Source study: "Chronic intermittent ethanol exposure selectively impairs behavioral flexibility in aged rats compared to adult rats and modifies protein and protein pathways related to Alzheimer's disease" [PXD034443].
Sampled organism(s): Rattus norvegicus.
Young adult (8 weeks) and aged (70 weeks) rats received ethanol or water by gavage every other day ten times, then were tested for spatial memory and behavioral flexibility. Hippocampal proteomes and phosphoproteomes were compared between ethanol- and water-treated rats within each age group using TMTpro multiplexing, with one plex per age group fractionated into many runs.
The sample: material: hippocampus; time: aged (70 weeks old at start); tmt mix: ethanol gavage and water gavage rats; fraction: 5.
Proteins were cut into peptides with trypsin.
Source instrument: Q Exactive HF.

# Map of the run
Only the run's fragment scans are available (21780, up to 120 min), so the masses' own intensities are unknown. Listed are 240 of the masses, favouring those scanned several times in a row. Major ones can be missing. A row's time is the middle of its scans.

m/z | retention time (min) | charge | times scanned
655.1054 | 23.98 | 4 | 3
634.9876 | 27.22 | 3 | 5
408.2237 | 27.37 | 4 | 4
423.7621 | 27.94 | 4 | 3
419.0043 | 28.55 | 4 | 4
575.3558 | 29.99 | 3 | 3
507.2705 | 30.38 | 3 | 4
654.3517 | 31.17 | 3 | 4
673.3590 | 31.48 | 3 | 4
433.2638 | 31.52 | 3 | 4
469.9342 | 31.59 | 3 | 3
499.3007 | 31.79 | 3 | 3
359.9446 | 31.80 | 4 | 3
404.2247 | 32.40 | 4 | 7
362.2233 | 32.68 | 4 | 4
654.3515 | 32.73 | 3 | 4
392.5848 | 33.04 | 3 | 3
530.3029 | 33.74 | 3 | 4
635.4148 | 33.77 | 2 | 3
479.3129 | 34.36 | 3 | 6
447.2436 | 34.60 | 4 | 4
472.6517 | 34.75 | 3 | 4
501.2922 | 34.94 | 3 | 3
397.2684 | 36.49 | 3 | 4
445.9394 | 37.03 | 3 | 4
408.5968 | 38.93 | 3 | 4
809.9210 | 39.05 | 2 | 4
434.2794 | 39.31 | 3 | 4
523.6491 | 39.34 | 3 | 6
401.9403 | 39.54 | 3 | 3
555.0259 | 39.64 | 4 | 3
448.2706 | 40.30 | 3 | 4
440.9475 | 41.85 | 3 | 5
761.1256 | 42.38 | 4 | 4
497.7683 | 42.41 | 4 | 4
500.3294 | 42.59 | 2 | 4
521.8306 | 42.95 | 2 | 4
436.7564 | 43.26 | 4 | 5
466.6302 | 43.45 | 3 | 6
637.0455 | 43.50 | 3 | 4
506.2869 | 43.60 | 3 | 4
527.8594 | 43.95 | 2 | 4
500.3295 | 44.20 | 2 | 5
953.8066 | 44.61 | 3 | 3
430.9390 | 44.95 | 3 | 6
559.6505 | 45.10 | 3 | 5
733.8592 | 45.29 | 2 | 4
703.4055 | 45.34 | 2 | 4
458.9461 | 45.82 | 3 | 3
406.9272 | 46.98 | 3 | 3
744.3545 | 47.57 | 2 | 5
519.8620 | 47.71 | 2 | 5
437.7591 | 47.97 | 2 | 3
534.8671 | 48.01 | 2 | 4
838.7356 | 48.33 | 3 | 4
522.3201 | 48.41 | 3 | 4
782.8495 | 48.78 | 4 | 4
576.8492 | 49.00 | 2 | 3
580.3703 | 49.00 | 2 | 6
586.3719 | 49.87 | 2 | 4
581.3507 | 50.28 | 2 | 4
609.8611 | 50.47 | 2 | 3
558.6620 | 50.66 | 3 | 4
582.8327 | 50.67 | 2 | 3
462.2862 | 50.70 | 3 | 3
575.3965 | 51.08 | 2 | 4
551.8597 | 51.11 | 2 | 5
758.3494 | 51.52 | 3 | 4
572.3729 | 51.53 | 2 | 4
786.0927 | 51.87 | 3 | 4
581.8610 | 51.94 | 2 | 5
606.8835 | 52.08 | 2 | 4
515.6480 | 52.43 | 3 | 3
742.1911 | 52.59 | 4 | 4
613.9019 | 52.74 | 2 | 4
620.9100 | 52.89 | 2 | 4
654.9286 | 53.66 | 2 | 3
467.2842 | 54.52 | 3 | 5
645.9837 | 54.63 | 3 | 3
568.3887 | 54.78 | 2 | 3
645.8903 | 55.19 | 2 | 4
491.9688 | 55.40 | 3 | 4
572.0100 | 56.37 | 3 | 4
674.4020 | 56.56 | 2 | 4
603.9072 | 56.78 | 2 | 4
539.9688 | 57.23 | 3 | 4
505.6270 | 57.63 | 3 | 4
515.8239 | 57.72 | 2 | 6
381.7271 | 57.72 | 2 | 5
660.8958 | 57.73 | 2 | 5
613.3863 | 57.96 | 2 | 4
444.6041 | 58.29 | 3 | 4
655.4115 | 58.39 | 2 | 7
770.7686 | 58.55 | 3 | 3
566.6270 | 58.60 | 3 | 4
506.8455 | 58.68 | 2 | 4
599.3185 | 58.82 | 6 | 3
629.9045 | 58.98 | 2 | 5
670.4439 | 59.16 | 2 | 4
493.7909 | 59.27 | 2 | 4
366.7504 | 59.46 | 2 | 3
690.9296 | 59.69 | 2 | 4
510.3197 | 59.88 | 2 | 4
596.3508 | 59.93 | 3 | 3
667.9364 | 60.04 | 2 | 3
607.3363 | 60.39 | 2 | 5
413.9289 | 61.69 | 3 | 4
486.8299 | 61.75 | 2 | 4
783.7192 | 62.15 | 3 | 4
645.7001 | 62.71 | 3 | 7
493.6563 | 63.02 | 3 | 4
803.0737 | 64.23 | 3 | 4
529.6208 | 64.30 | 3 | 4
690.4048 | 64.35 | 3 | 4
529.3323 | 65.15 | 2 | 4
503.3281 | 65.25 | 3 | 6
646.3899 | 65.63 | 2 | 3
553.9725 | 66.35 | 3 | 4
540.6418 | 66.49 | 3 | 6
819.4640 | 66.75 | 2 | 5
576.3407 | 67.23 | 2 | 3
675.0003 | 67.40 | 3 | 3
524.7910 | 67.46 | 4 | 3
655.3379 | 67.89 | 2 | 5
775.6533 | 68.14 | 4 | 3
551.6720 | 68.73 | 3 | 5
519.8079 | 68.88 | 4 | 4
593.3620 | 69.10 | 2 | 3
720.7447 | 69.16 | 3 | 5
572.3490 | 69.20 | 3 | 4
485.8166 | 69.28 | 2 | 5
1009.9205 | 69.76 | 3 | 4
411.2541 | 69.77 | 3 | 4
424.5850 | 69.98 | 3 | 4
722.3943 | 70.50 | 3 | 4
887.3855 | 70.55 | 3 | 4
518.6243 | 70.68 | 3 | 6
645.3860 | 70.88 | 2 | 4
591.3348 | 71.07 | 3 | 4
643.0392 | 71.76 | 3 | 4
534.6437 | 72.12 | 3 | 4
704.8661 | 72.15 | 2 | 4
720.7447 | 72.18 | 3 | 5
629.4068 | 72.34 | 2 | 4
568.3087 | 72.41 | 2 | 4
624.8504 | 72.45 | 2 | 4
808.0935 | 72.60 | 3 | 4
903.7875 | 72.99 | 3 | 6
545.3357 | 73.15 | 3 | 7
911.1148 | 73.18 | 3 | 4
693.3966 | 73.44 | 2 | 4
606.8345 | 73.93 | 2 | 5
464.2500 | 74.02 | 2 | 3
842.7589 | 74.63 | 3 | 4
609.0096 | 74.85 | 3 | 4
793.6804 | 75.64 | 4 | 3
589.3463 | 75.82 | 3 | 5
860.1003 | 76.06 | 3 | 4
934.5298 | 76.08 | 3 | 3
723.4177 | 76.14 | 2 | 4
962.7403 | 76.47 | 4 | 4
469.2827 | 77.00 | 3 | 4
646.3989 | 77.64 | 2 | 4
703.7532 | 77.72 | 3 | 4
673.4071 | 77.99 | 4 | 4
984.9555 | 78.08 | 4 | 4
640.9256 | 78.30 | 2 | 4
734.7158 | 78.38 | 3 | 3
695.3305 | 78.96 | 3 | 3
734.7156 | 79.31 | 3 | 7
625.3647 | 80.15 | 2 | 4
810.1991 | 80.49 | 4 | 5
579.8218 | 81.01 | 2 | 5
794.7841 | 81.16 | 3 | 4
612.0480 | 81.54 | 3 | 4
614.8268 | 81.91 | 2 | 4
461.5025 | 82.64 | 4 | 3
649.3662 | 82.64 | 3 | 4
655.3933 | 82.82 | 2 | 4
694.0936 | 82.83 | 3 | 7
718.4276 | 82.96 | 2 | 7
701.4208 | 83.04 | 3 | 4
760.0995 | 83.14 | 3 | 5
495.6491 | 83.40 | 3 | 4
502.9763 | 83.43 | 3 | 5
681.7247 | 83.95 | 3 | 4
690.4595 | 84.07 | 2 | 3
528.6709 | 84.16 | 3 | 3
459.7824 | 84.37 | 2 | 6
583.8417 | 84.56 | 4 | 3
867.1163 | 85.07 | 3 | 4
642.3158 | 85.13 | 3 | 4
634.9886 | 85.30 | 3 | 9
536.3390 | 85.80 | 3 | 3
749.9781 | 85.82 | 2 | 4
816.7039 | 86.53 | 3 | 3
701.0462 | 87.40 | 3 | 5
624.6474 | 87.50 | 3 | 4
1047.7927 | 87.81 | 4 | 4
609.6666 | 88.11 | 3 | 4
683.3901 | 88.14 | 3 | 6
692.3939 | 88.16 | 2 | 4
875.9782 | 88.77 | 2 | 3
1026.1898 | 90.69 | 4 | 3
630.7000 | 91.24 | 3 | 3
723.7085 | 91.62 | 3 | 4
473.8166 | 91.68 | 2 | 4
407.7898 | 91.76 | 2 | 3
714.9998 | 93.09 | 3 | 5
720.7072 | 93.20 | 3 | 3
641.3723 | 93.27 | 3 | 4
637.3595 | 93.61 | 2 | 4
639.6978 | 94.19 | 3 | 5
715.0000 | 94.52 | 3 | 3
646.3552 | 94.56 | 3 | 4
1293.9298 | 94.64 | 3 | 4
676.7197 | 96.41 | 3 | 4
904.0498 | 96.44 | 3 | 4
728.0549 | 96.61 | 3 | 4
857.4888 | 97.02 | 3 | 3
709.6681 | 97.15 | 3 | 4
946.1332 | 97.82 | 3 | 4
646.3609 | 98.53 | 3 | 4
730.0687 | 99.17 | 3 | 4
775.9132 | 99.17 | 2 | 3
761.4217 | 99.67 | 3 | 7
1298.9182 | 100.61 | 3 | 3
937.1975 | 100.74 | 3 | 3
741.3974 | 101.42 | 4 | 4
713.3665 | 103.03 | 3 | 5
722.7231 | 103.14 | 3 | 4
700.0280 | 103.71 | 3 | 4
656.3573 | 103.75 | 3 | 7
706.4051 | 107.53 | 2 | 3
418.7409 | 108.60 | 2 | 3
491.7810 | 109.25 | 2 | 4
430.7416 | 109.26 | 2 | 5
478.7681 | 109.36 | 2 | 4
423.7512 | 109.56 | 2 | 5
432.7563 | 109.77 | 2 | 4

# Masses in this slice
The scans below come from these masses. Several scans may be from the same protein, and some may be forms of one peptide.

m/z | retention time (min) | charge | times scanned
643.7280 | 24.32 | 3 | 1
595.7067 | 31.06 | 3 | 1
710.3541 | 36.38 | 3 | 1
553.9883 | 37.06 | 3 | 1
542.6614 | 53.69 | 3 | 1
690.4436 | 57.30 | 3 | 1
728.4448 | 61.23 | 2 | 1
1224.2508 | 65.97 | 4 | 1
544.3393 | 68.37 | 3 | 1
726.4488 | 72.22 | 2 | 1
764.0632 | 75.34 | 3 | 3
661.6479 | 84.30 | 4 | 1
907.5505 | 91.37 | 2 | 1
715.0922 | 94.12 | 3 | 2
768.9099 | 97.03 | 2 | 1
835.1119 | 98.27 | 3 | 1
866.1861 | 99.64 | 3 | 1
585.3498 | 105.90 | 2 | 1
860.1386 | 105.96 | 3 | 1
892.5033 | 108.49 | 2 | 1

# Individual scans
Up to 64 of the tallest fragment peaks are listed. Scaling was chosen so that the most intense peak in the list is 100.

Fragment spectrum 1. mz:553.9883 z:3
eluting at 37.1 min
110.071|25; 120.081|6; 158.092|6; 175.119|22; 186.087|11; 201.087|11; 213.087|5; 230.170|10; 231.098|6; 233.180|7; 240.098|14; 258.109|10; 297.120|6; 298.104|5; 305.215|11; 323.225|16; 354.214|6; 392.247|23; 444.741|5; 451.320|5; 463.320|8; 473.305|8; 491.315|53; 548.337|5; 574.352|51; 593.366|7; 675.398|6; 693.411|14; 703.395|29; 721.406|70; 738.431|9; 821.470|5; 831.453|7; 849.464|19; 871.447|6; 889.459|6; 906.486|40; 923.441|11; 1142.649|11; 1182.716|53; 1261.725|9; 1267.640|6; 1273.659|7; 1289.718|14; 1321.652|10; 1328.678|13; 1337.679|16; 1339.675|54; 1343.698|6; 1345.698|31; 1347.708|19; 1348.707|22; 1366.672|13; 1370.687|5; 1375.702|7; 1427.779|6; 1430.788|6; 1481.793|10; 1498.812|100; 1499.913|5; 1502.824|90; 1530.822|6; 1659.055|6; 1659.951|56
Fragment ions:
  175.119 y1+
  923.441 y8+
  1142.649 b5+
  1289.718 b6+
  158.092 y1-NH3+
  354.214 y3-NH3+
  1261.725 a6+
  1659.951 precursor+
  120.081 imm(F)
  305.215 cleaved tag
Peptide: (tmtpro)-K(tmtpro)GTC(cam)SFPVR, very likely, 90%
Protein: Numb-like protein (Numbl, A1L1I3)

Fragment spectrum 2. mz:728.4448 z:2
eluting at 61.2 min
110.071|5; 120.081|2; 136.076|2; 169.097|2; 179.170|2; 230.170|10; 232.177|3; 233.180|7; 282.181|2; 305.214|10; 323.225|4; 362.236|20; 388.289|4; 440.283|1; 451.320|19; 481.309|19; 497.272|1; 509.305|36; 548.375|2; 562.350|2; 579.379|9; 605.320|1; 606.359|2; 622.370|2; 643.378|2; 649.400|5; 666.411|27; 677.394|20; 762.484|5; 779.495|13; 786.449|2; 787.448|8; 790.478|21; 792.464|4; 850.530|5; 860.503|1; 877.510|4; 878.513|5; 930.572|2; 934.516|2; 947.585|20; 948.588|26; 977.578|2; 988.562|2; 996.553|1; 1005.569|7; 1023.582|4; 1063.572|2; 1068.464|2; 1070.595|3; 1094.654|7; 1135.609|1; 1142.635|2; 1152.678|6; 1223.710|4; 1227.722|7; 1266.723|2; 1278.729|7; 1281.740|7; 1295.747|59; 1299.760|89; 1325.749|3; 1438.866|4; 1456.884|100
Fragment ions:
  451.320 y1+
  579.379 y2+
  666.411 y3+
  779.495 y4+
  850.530 y5+
  947.585 y6+
  1094.654 y7+
  362.236 b1+
  509.305 b2+
  606.359 b3+
  677.394 b4+
  790.478 b5+
  877.510 b6+
  1005.569 b7+
  562.350 y2-NH3+
  481.309 a2+
  649.400 a4+
  762.484 a5+
  977.578 a7+
  282.181 internal PAL
  497.272 internal PALSQ
  120.081 imm(F)
  305.214 cleaved tag
Peptide: (tmtpro)-GFPALSQK(tmtpro), near certain, 99%
Protein: Numb-like protein (Numbl, A1L1I3) (or a close relative)

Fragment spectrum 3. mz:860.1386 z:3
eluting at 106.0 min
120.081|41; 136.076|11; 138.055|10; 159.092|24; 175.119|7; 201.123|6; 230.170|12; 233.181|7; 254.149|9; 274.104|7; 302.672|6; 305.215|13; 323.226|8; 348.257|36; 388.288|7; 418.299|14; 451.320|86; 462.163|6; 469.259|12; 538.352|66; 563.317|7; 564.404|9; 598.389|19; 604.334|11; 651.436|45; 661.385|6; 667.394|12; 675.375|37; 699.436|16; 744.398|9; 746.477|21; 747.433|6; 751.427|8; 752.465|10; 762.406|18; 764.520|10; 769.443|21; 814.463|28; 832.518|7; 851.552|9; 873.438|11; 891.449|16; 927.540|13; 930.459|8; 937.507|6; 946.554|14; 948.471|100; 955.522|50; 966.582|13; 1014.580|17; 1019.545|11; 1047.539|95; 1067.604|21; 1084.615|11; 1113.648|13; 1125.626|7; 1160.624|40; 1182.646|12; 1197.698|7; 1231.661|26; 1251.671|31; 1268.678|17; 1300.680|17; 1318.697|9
Fragment ions:
  451.320 y1+
  538.352 y2+
  651.436 y3+
  764.520 y4+
  851.552 y5+
  966.582 y6+
  1113.648 y7+
  604.334 b3+
  675.375 b4+
  762.406 b5+
  891.449 b6+
  948.471 b7+
  1047.539 b8+
  1160.624 b9+
  1231.661 b10+
  1318.697 b11+
  744.398 b5-H2O+
  873.438 b6-H2O+
  930.459 b7-H2O+
  1300.680 b11-H2O+
  1019.545 a8+
  201.123 internal SL
  274.104 internal SEG
  120.081 imm(F)
  305.215 cleaved tag
Peptide: (tmtpro)-NNAASEGVLASFFN(deam)SLLSK(tmtpro), near certain, 99%
Protein: Cytoplasmic dynein 1 light intermediate chain 2 (Dync1li2, Q62698)

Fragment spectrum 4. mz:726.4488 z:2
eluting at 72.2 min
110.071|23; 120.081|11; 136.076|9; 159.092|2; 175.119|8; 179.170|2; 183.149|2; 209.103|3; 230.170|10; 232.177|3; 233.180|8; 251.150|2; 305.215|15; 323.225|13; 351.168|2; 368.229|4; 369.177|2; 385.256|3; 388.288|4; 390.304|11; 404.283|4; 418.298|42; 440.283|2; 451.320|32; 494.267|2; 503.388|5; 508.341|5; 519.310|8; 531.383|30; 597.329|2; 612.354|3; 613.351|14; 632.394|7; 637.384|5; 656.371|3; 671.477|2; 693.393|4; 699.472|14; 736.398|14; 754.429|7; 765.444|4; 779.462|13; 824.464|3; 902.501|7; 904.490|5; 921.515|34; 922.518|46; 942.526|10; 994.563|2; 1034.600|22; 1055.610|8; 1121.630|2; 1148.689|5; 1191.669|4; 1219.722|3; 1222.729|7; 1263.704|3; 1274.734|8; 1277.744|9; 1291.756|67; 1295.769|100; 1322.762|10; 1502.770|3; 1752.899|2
Fragment ions:
  175.119 y1+
  385.256 y3+
  656.371 y6+
  824.464 y8+
  921.515 y9+
  1034.600 y10+
  418.298 b1+
  531.383 b2+
  699.472 b4+
  368.229 y3-NH3+
  736.398 y7-NH3+
  904.490 y9-NH3+
  390.304 a1+
  503.388 a2+
  671.477 a4+
  369.177 internal PPSS
  305.215 cleaved tag
Peptide: (tmtpro)-LIPAPPSSPLR, near certain, 99%
Protein: CCR4-NOT transcription complex subunit 10 (Cnot10, Q5XIA4)

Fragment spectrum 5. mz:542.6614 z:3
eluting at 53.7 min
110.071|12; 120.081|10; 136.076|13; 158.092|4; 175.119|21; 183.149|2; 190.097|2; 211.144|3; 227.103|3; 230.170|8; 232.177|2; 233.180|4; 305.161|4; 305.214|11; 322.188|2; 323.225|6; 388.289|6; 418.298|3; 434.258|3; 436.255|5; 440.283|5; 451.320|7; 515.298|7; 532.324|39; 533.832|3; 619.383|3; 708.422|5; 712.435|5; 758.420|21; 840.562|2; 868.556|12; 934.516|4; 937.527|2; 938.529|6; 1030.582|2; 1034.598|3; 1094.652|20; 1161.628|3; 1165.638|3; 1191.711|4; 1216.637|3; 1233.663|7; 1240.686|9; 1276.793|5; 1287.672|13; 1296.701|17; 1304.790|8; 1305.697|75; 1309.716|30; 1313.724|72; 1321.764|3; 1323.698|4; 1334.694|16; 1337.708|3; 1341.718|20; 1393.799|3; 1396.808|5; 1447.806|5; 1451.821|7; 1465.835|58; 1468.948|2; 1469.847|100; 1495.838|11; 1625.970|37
Fragment ions:
  175.119 y1+
  322.188 y2+
  532.324 y4+
  758.420 y6+
  436.255 b1+
  868.556 b2+
  1094.652 b4+
  1191.711 b5+
  1304.790 b6+
  158.092 y1-NH3+
  305.161 y2-NH3+
  515.298 y4-NH3+
  840.562 a2+
  1276.793 a6+
  1625.970 precursor+
  120.081 imm(F)
  305.214 cleaved tag
Peptide: (tmtpro)-MK(tmtpro)PEPLFR, near certain, 99%
Protein: Microtubule-associated protein 1B (Map1b, P15205)

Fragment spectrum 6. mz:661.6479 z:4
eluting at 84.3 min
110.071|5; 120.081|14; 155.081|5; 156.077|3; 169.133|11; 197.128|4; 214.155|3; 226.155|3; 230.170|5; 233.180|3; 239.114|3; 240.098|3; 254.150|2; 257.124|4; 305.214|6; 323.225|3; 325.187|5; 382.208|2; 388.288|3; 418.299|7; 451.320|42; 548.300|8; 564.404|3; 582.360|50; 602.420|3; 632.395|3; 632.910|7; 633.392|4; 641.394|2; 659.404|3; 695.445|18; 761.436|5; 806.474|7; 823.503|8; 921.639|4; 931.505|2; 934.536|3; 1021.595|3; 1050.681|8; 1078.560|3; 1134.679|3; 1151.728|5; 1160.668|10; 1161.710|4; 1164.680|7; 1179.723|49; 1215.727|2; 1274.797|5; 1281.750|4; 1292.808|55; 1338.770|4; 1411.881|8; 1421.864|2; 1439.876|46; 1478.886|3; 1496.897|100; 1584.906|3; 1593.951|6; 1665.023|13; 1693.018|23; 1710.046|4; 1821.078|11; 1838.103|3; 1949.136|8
Fragment ions:
  451.320 y1+
  582.360 y2+
  695.445 y3+
  823.503 y4+
  418.299 b1+
  921.639 b3+
  1050.681 b4+
  1179.723 b5+
  1292.808 b6+
  1439.876 b7+
  1496.897 b8+
  1593.951 b9+
  1693.018 b10+
  1821.078 b11+
  1949.136 b12+
  806.474 y4-NH3+
  934.536 y5-NH3+
  1161.710 b5-H2O+
  1274.797 b6-H2O+
  1421.864 b7-H2O+
  1478.886 b8-H2O+
  1151.728 a5+
  1411.881 a7+
  1665.023 a10+
  155.081 internal GP
  169.133 internal PV-CO
  197.128 internal PV
  254.150 internal GPV
  257.124 internal QQ
  325.187 internal PVQ
  382.208 internal GPVQ
  633.392 internal AK(tmtpro)E
  120.081 imm(F)
  305.214 cleaved tag
Peptide: (tmtpro)-IAK(tmtpro)EEIFGPVQQIMK(tmtpro), near certain, 99%
Protein: Aldehyde dehydrogenase 1A1 (Aldh1a1, P51647) (or a close relative)

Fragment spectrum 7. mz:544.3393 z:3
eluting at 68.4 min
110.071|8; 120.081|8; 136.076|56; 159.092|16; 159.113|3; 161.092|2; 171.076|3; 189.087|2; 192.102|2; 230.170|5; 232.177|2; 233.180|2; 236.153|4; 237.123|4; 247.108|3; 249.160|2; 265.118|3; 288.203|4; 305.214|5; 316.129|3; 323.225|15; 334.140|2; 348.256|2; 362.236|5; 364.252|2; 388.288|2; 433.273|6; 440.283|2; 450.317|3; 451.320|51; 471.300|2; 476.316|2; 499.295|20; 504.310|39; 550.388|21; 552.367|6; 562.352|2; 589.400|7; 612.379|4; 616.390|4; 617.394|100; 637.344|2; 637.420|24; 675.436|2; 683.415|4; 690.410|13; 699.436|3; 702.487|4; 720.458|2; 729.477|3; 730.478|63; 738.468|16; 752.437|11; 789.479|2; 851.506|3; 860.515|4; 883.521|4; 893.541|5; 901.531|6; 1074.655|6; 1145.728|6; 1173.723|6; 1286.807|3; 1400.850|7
Fragment ions:
  451.320 y1+
  550.388 y2+
  637.420 y3+
  738.468 y4+
  901.531 y5+
  362.236 b1+
  433.273 b2+
  504.310 b3+
  617.394 b4+
  730.478 b5+
  893.541 b6+
  720.458 y4-H2O+
  883.521 y5-H2O+
  499.295 y6-NH3++
  476.316 a3+
  589.400 a4+
  702.487 a5+
  161.092 internal TS-CO
  171.076 internal TS-H2O
  189.087 internal TS
  237.123 internal YT-CO
  247.108 internal YT-H2O
  265.118 internal YT
  136.076 imm(Y)
  305.214 cleaved tag
Peptide: (tmtpro)-GAALIYTSVK(tmtpro), near certain, 99%
Protein: Cytoplasmic dynein 1 light intermediate chain 2 (Dync1li2, Q62698) (or a close relative)

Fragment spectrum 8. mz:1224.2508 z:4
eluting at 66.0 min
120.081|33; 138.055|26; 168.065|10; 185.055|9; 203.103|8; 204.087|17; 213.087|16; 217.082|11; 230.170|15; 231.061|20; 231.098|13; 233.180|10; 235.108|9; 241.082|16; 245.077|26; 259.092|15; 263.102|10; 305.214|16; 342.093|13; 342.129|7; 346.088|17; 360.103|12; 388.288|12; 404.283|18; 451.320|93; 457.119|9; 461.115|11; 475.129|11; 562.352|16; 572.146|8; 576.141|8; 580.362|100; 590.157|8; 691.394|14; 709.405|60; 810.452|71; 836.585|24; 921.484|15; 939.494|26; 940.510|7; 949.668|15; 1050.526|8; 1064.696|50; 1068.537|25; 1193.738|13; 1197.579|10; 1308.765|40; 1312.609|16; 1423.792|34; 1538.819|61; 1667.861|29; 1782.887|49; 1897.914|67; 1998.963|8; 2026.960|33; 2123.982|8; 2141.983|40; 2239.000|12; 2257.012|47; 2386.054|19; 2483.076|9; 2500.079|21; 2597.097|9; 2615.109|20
Fragment ions:
  451.320 y1+
  580.362 y2+
  709.405 y3+
  810.452 y4+
  939.494 y5+
  1068.537 y6+
  1197.579 y7+
  1312.609 y8+
  404.283 b1+
  836.585 b2+
  949.668 b3+
  1064.696 b4+
  1193.738 b5+
  1308.765 b6+
  1423.792 b7+
  1538.819 b8+
  1667.861 b9+
  1782.887 b10+
  1897.914 b11+
  2026.960 b12+
  2141.983 b13+
  2257.012 b14+
  2386.054 b15+
  562.352 y2-H2O+
  691.394 y3-H2O+
  921.484 y5-H2O+
  1050.526 y6-H2O+
  2123.982 b13-H2O+
  2239.000 b14-H2O+
  2483.076 b16-H2O+
  1998.963 a12+
  203.103 internal ET-CO
  213.087 internal ET-H2O
  217.082 internal DE-CO
  231.061 internal DD
  231.098 internal ET
  235.108 internal DF-CO
  241.082 internal EE-H2O
  245.077 internal DE
  259.092 internal EE
  263.102 internal DF
  342.093 internal DED-H2O
  346.088 internal DDD
  360.103 internal DED
  461.115 internal DDDD
  475.129 internal DEDD
  120.081 imm(F)
  305.214 cleaved tag
Peptide: (tmtpro)-VK(tmtpro)LDEDDDEDDEDDEDDEDDDDDDFDEEETEEK(tmtpro), near certain, 99%
Protein: Nucleophosmin (Npm1, P13084)

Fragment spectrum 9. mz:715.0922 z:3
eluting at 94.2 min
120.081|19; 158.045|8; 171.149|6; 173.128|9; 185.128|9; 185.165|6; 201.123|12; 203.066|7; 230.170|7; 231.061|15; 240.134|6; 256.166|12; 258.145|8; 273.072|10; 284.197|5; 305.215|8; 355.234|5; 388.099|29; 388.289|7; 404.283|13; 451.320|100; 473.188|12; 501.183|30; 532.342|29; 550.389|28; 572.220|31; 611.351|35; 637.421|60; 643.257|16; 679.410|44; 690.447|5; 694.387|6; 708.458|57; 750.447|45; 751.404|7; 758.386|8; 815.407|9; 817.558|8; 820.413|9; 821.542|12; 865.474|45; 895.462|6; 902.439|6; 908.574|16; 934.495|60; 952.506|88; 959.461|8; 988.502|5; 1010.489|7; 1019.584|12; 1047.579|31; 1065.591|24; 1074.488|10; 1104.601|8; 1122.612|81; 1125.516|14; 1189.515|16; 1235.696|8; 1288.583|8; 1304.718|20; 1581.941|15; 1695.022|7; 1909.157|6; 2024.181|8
Fragment ions:
  451.320 y1+
  550.389 y2+
  637.421 y3+
  708.458 y4+
  821.542 y5+
  908.574 y6+
  404.283 b1+
  532.342 b2+
  679.410 b3+
  750.447 b4+
  865.474 b5+
  952.506 b6+
  1065.591 b7+
  1122.612 b8+
  1235.696 b9+
  690.447 y4-H2O+
  934.495 b6-H2O+
  1047.579 b7-H2O+
  1104.601 b8-H2O+
  1304.718 b10-H2O+
  173.128 internal SL-CO
  185.128 internal LA
  201.123 internal SL
  203.066 internal DS
  240.134 internal SLG-H2O
  258.145 internal SLG
  284.197 internal LGL
  120.081 imm(F)
  305.215 cleaved tag
Peptide: (tmtpro)-VQFADSLGLSLASVK(tmtpro), near certain, 99%
Protein: Protein phosphatase 1, regulatory subunit 3G (Ppp1r3g, A0ABK0LMU7)

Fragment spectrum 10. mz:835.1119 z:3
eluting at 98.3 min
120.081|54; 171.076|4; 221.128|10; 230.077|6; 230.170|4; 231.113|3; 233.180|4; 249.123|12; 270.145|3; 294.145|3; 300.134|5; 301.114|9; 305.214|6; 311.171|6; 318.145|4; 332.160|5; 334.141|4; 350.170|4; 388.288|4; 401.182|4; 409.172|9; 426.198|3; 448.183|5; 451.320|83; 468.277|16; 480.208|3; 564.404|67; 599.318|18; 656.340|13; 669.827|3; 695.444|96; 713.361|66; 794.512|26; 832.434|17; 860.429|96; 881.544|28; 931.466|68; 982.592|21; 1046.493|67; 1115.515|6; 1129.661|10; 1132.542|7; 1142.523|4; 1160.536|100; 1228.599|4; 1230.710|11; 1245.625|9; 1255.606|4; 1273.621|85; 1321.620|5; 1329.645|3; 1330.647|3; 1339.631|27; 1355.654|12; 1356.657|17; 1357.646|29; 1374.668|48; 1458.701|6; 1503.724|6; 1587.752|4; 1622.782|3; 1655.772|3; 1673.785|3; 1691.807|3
Fragment ions:
  451.320 y1+
  564.404 y2+
  695.444 y3+
  794.512 y4+
  881.544 y5+
  982.592 y6+
  1129.661 y7+
  1230.710 y8+
  468.277 b1+
  599.318 b2+
  656.340 b3+
  713.361 b4+
  860.429 b5+
  931.466 b6+
  1046.493 b7+
  1160.536 b8+
  1273.621 b9+
  1374.668 b10+
  1622.782 b12+
  1142.523 b8-H2O+
  1255.606 b9-H2O+
  1356.657 b10-H2O+
  1357.646 b10-NH3+
  1503.724 b11-H2O+
  1691.807 b13-H2O+
  832.434 a5+
  1132.542 a8+
  1245.625 a9+
  221.128 internal TF-CO
  230.077 internal DN
  231.113 internal TF-H2O
  249.123 internal TF
  301.114 internal ADN
  318.145 internal SVM
  332.160 internal TFT-H2O
  334.141 internal FAD
  350.170 internal TFT
  448.183 internal FADN
  120.081 imm(F)
  305.214 cleaved tag
Peptide: (tmtpro)-YMGGFADNITFTSVMLK(tmtpro), near certain, 99%
Protein: NADH dehydrogenase [ubiquinone] 1 beta subcomplex subunit 3 (Ndufb3, A0A8I5Y9A4)

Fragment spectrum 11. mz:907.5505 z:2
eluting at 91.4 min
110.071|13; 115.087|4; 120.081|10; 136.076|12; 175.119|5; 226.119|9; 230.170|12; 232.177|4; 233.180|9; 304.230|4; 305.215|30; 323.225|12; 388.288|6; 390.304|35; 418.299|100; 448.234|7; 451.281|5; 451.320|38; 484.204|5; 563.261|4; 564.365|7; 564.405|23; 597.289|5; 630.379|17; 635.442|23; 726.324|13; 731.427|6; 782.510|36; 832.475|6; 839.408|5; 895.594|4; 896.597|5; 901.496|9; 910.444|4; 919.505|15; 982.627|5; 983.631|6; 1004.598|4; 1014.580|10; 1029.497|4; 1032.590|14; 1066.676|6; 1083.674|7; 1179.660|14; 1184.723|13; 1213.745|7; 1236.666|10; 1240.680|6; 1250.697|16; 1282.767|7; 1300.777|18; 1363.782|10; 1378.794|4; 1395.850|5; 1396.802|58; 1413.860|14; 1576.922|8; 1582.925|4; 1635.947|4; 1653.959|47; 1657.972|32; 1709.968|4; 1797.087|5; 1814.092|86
Fragment ions:
  451.320 y1+
  564.405 y2+
  635.442 y3+
  782.510 y4+
  895.594 y5+
  982.627 y6+
  1083.674 y7+
  1184.723 y8+
  1396.802 y10+
  418.299 b1+
  630.379 b3+
  731.427 b4+
  832.475 b5+
  919.505 b6+
  1032.590 b7+
  1179.660 b8+
  1250.697 b9+
  1363.782 b10+
  1378.794 y10-H2O+
  901.496 b6-H2O+
  1014.580 b7-H2O+
  390.304 a1+
  1004.598 a7+
  1814.092 precursor+
  120.081 imm(F)
  305.215 cleaved tag
  896.597 y5+ isotope
Peptide: (tmtpro)-LPDTTSIFALK(tmtpro), near certain, 99%
Protein: Cyclin-dependent kinase 16 (Cdk16, Q63686)

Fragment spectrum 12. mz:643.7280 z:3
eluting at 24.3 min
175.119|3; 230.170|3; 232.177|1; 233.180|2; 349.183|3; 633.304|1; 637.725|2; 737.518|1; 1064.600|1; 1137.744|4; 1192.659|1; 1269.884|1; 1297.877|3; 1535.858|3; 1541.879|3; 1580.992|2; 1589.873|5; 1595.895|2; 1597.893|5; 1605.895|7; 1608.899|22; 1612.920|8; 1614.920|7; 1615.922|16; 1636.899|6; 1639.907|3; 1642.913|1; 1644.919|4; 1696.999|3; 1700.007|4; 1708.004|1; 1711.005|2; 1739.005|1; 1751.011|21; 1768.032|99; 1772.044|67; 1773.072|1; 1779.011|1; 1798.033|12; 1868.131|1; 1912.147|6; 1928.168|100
Fragment ions:
  175.119 y1+
  349.183 y3+
  1064.600 y7+
  1192.659 y8+
  737.518 b1+
  1297.877 b3+
  1580.992 b6+
  1269.884 a3+
  637.725 precursor-H2O+++
Peptide: (tmtpro)-K(tmtpro)QK(tmtpro)PGESSR, very likely, 90%
Protein: Activated RNA polymerase II transcriptional coactivator p15 (Sub1, Q63396)

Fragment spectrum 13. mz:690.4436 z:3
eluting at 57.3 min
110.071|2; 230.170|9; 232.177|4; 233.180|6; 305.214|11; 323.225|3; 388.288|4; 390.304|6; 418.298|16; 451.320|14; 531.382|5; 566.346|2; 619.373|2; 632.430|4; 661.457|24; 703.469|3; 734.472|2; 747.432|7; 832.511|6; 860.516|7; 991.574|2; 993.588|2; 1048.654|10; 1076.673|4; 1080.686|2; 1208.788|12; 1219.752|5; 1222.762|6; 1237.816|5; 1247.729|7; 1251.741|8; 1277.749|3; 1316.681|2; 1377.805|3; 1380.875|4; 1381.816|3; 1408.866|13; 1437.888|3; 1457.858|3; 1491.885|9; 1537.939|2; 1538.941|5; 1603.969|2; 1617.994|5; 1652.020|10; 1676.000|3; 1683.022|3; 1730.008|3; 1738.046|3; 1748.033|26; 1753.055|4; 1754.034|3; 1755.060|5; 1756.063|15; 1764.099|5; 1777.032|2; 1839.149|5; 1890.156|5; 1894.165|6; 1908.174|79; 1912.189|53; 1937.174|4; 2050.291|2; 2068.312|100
Fragment ions:
  451.320 y1+
  661.457 y3+
  1237.816 y6+
  1437.888 y8+
  1538.941 y9+
  1652.020 y10+
  418.298 b1+
  531.382 b2+
  632.430 b3+
  703.469 b4+
  832.511 b5+
  1408.866 b8+
  390.304 a1+
  1380.875 a8+
  305.214 cleaved tag
Peptide: (tmtpro)-IITAESGK(tmtpro)PLK(tmtpro), near certain, 99%
Protein: Succinate-semialdehyde dehydrogenase, mitochondrial (Aldh5a1, P51650)

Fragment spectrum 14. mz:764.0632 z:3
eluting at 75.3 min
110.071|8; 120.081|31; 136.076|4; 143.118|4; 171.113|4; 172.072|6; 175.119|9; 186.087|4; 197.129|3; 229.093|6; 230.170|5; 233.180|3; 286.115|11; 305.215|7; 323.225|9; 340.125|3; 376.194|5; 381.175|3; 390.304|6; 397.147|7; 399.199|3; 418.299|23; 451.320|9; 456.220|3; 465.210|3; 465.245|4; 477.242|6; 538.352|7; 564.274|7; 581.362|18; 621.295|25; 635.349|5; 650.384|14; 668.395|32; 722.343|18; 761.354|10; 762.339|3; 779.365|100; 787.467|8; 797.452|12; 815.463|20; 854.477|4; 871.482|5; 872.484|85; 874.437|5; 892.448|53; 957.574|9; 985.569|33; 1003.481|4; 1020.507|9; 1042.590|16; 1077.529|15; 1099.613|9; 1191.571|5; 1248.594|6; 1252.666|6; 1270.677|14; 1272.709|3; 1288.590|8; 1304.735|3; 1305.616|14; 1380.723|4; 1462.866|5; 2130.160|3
Fragment ions:
  175.119 y1+
  376.194 y3+
  477.242 y4+
  564.274 y5+
  621.295 y6+
  722.343 y7+
  779.365 y8+
  892.448 y9+
  1020.507 y10+
  1077.529 y11+
  1191.571 y12+
  1248.594 y13+
  1305.616 y14+
  418.299 b1+
  581.362 b2+
  668.395 b3+
  815.463 b4+
  872.484 b5+
  985.569 b6+
  1042.590 b7+
  1099.613 b8+
  1270.677 b10+
  761.354 y8-H2O+
  762.339 y8-NH3+
  874.437 y9-H2O+
  1003.481 y10-NH3+
  1288.590 y14-NH3+
  650.384 b3-H2O+
  797.452 b4-H2O+
  854.477 b5-H2O+
  1252.666 b10-H2O+
  1380.723 b11-H2O+
  390.304 a1+
  787.467 a4+
  957.574 a6+
  143.118 internal GL-CO
  171.113 internal GL
  172.072 internal GN
  186.087 internal GQ
  229.093 internal GGN
  286.115 internal GGNG
  120.081 imm(F)
  136.076 imm(Y)
  305.215 cleaved tag
Peptide: (tmtpro)-IYSFGLGGNGQLGTGSTSNR, near certain, 99%
Protein: Probable E3 ubiquitin-protein ligase HERC4 (Herc4, Q5PQN1)

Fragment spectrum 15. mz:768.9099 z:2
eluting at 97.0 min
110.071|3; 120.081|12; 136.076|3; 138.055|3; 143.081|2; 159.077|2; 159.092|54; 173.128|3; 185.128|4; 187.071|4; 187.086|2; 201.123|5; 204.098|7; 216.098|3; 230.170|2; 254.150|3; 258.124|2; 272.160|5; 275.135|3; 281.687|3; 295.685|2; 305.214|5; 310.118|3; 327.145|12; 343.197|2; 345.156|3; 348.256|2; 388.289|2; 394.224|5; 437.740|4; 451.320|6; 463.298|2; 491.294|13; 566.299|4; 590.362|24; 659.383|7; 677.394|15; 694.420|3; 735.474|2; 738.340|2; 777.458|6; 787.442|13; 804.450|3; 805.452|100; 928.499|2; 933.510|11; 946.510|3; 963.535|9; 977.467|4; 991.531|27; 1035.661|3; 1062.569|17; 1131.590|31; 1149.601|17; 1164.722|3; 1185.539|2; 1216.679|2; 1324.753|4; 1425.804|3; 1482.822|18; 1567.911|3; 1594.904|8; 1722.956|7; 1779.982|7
Fragment ions:
  204.098 y2+
  275.135 y3+
  491.294 b1+
  590.362 b2+
  677.394 b3+
  805.452 b4+
  991.531 b5+
  1062.569 b6+
  1149.601 b7+
  187.071 y2-NH3+
  659.383 b3-H2O+
  787.442 b4-H2O+
  1131.590 b7-H2O+
  463.298 a1+
  777.458 a4+
  963.535 a5+
  143.081 internal AA
  159.077 internal AS
  173.128 internal SL-CO
  185.128 internal LA
  201.123 internal SL
  216.098 internal SQ
  254.150 internal ASL-H2O
  258.124 internal WA
  272.160 internal ASL
  327.145 internal WAS-H2O
  343.197 internal ASLA
  345.156 internal WAS
  159.092 imm(W)
  305.214 cleaved tag
Peptide: (tmtpro)-WVSQWASLAAN, near certain, 99%
Protein: Centrosomal protein 170 (Cep170, A0A0G2K315)

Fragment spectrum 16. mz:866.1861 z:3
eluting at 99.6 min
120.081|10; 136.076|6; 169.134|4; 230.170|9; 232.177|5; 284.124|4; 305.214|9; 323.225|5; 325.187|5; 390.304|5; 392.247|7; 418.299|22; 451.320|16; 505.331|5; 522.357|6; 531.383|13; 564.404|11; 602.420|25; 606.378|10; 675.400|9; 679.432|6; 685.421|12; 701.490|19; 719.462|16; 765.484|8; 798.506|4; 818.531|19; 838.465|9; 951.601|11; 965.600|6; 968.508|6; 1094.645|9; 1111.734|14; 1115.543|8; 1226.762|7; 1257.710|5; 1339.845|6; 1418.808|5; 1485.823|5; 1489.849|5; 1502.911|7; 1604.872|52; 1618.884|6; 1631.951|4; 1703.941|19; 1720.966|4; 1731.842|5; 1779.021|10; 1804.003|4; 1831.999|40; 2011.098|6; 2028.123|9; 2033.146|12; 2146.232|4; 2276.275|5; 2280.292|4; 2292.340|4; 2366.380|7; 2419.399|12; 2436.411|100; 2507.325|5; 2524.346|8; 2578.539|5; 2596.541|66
Fragment ions:
  451.320 y1+
  564.404 y2+
  679.432 y3+
  1111.734 y4+
  1226.762 y5+
  1339.845 y6+
  1502.911 y7+
  1631.951 y8+
  1779.021 y9+
  392.247 b1+
  505.331 b2+
  606.378 b3+
  719.462 b4+
  818.531 b5+
  965.600 b6+
  1094.645 b7+
  1257.710 b8+
  1485.823 b10+
  2033.146 b12+
  2146.232 b13+
  2596.541 precursor+
  120.081 imm(F)
  136.076 imm(Y)
  305.214 cleaved tag
Peptide: (tmtpro)-SLTLVFEYLDK(tmtpro)DLK(tmtpro), near certain, 99%
Protein: Cyclin-dependent kinase 16 (Cdk16, Q63686) (or a close relative)

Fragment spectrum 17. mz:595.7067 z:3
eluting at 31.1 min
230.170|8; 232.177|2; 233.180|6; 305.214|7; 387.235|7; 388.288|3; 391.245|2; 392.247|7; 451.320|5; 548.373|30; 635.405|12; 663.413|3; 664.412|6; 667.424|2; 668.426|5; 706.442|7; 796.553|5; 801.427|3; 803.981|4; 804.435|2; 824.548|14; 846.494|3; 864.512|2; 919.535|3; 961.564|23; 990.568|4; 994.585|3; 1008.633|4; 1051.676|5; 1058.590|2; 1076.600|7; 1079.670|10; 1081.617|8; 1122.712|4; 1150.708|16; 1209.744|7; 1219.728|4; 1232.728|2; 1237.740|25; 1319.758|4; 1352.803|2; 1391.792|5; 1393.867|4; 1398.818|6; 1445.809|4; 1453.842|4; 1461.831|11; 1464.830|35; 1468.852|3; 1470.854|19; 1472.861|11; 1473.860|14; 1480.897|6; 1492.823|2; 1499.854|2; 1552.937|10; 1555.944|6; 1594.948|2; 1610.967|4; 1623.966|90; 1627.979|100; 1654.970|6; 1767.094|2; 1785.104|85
Fragment ions:
  451.320 y1+
  548.373 y2+
  635.405 y3+
  706.442 y4+
  864.512 y6+
  961.564 y7+
  1393.867 y8+
  392.247 b1+
  824.548 b2+
  1008.633 b4+
  1079.670 b5+
  1150.708 b6+
  1237.740 b7+
  846.494 y6-H2O+
  1219.728 b7-H2O+
  796.553 a2+
  1051.676 a5+
  1122.712 a6+
  1209.744 a7+
  1785.104 precursor+
  305.214 cleaved tag
Peptide: (tmtpro)-SK(tmtpro)PSAASPK(tmtpro), near certain, 99%
Protein: Microtubule-associated protein 1B (Map1b, P15205)

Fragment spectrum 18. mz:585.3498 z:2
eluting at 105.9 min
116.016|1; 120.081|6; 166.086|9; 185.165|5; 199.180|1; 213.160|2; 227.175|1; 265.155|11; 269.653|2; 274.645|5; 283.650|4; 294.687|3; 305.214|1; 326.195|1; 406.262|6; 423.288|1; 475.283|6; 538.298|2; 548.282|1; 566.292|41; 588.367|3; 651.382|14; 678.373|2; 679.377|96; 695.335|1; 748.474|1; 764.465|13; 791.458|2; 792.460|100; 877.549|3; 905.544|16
Fragment ions:
  166.086 y1+
  265.155 y2+
  406.262 b1+
  566.292 b2+
  679.377 b3+
  792.460 b4+
  905.544 b5+
  548.282 b2-H2O+
  538.298 a2+
  651.382 a3+
  764.465 a4+
  877.549 a5+
  185.165 internal IV-CO
  199.180 internal LL-CO
  213.160 internal IV
  227.175 internal LL
  120.081 imm(F)
  305.214 cleaved tag
Peptide: (tmtpro)-TC(cam)LLIVF, toss-up, 50%; or (tmtpro)-TC(cam)LLLVF, toss-up, 50%
Protein: Transforming protein RhoA (Rhoa, P61589) (or a close relative)

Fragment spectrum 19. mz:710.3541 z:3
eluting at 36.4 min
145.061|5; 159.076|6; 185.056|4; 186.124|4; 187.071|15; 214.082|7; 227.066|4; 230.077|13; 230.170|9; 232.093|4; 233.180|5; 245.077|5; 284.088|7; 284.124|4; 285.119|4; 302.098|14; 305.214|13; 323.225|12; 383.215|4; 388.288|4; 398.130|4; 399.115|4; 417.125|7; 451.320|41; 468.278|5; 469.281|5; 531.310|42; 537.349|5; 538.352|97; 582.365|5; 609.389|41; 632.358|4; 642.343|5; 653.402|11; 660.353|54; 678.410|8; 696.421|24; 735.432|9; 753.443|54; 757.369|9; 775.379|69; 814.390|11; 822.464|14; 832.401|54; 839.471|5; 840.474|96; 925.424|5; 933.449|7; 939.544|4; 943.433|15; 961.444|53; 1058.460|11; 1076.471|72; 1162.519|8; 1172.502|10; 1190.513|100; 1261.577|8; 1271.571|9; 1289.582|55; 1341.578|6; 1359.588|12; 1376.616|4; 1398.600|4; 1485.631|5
Fragment ions:
  451.320 y1+
  538.352 y2+
  609.389 y3+
  696.421 y4+
  753.443 y5+
  840.474 y6+
  939.544 y7+
  531.310 b2+
  660.353 b3+
  775.379 b4+
  832.401 b5+
  961.444 b6+
  1076.471 b7+
  1190.513 b8+
  1289.582 b9+
  1376.616 b10+
  678.410 y4-H2O+
  735.432 y5-H2O+
  822.464 y6-H2O+
  642.343 b3-H2O+
  757.369 b4-H2O+
  814.390 b5-H2O+
  943.433 b6-H2O+
  1058.460 b7-H2O+
  1172.502 b8-H2O+
  1271.571 b9-H2O+
  1359.588 b10-NH3+
  632.358 a3+
  933.449 a6+
  1162.519 a8+
  145.061 internal SG
  159.076 internal SA
  187.071 internal GE
  214.082 internal SGS-H2O
  227.066 internal ED-H2O
  230.077 internal DN
  232.093 internal SGS
  245.077 internal ED
  284.088 internal EDG-H2O
  302.098 internal EDG
  417.125 internal DGED
  305.214 cleaved tag
Peptide: (tmtpro)-PEEDGEDNVSGSASK(tmtpro), very likely, 95%
Protein: Microtubule-associated protein 1B (Map1b, P15205)

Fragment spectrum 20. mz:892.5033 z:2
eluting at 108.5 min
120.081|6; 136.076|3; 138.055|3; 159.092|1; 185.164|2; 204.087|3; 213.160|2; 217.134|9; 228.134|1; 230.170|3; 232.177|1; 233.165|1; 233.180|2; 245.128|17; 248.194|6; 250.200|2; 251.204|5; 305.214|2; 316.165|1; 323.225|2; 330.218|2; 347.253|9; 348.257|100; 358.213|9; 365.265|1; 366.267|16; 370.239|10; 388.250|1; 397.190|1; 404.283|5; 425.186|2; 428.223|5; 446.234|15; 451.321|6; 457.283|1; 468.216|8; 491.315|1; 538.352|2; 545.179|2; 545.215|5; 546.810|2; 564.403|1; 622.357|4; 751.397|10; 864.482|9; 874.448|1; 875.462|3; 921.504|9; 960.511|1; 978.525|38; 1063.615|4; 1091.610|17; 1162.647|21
Fragment ions:
  404.283 b1+
  491.315 b2+
  622.357 b3+
  751.397 b4+
  864.482 b5+
  921.504 b6+
  978.525 b7+
  1091.610 b8+
  1162.647 b9+
  960.511 b7-H2O+
  1063.615 a8+
  228.134 internal LGG
  316.165 internal APF
  358.213 internal PFI
  457.283 internal PFIV
  120.081 imm(F)
  305.214 cleaved tag
Peptide: (tmtpro)-VSMELGGLAPFIVF, near certain, 99%
Protein: Succinate-semialdehyde dehydrogenase, mitochondrial (Aldh5a1, P51650)

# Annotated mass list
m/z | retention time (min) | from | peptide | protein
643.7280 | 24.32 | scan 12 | (tmtpro)-K(tmtpro)QK(tmtpro)PGESSR | Sub1
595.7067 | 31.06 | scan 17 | (tmtpro)-SK(tmtpro)PSAASPK(tmtpro) | Map1b
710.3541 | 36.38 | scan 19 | (tmtpro)-PEEDGEDNVSGSASK(tmtpro) | Map1b
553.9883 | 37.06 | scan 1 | (tmtpro)-K(tmtpro)GTC(cam)SFPVR | Numbl
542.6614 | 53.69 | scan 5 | (tmtpro)-MK(tmtpro)PEPLFR | Map1b
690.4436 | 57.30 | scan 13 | (tmtpro)-IITAESGK(tmtpro)PLK(tmtpro) | Aldh5a1
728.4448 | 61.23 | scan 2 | (tmtpro)-GFPALSQK(tmtpro) | Numbl (or a close relative)
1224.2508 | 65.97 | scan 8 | (tmtpro)-VK(tmtpro)LDEDDDEDDEDDEDDEDDDDDDFDEEETEEK(tmtpro) | Npm1
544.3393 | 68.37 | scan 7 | (tmtpro)-GAALIYTSVK(tmtpro) | Dync1li2 (or a close relative)
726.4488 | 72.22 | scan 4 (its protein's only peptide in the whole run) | (tmtpro)-LIPAPPSSPLR | Cnot10 (rests on one peptide)
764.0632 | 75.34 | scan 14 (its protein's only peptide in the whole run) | (tmtpro)-IYSFGLGGNGQLGTGSTSNR | Herc4 (rests on one peptide)
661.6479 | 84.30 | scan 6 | (tmtpro)-IAK(tmtpro)EEIFGPVQQIMK(tmtpro) | Aldh1a1 (or a close relative)
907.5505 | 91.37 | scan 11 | (tmtpro)-LPDTTSIFALK(tmtpro) | Cdk16
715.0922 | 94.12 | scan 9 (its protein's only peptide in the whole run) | (tmtpro)-VQFADSLGLSLASVK(tmtpro) | Ppp1r3g (rests on one peptide)
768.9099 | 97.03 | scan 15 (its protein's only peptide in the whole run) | (tmtpro)-WVSQWASLAAN | Cep170 (rests on one peptide)
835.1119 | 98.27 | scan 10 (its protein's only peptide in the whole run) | (tmtpro)-YMGGFADNITFTSVMLK(tmtpro) | Ndufb3 (rests on one peptide)
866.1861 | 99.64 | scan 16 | (tmtpro)-SLTLVFEYLDK(tmtpro)DLK(tmtpro) | Cdk16 (or a close relative)
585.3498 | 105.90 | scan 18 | (tmtpro)-TC(cam)LLIVF (I or L uncertain) | Rhoa (or a close relative)
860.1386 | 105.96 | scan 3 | (tmtpro)-NNAASEGVLASFFN(deam)SLLSK(tmtpro) | Dync1li2
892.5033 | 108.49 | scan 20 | (tmtpro)-VSMELGGLAPFIVF | Aldh5a1

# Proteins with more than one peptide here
- Scans 1 and 2: 2 peptides of Numb-like protein (Numbl, A1L1I3). These scans cover residues 75-83 and 308-315 of its 614 residues. 1 of the peptides could also come from a close relative.
- Scans 3 and 7: 2 peptides of Cytoplasmic dynein 1 light intermediate chain 2 (Dync1li2, Q62698). These scans cover residues 266-275 and 407-425 of its 497 residues. 1 of the peptides could also come from a close relative.
- Scans 5, 17 and 19: 3 peptides of Microtubule-associated protein 1B (Map1b, P15205). These scans cover residues 393-400, 947-961 and 2258-2266 of its 2461 residues.
- Scans 11 and 16: 2 peptides of Cyclin-dependent kinase 16 (Cdk16, Q63686). These scans cover residues 235-248 and 456-466 of its 496 residues. 1 of the peptides could also come from a close relative.
- Scans 13 and 20: 2 peptides of Succinate-semialdehyde dehydrogenase, mitochondrial (Aldh5a1, P51650). These scans cover residues 129-139 and 291-304 of its 523 residues.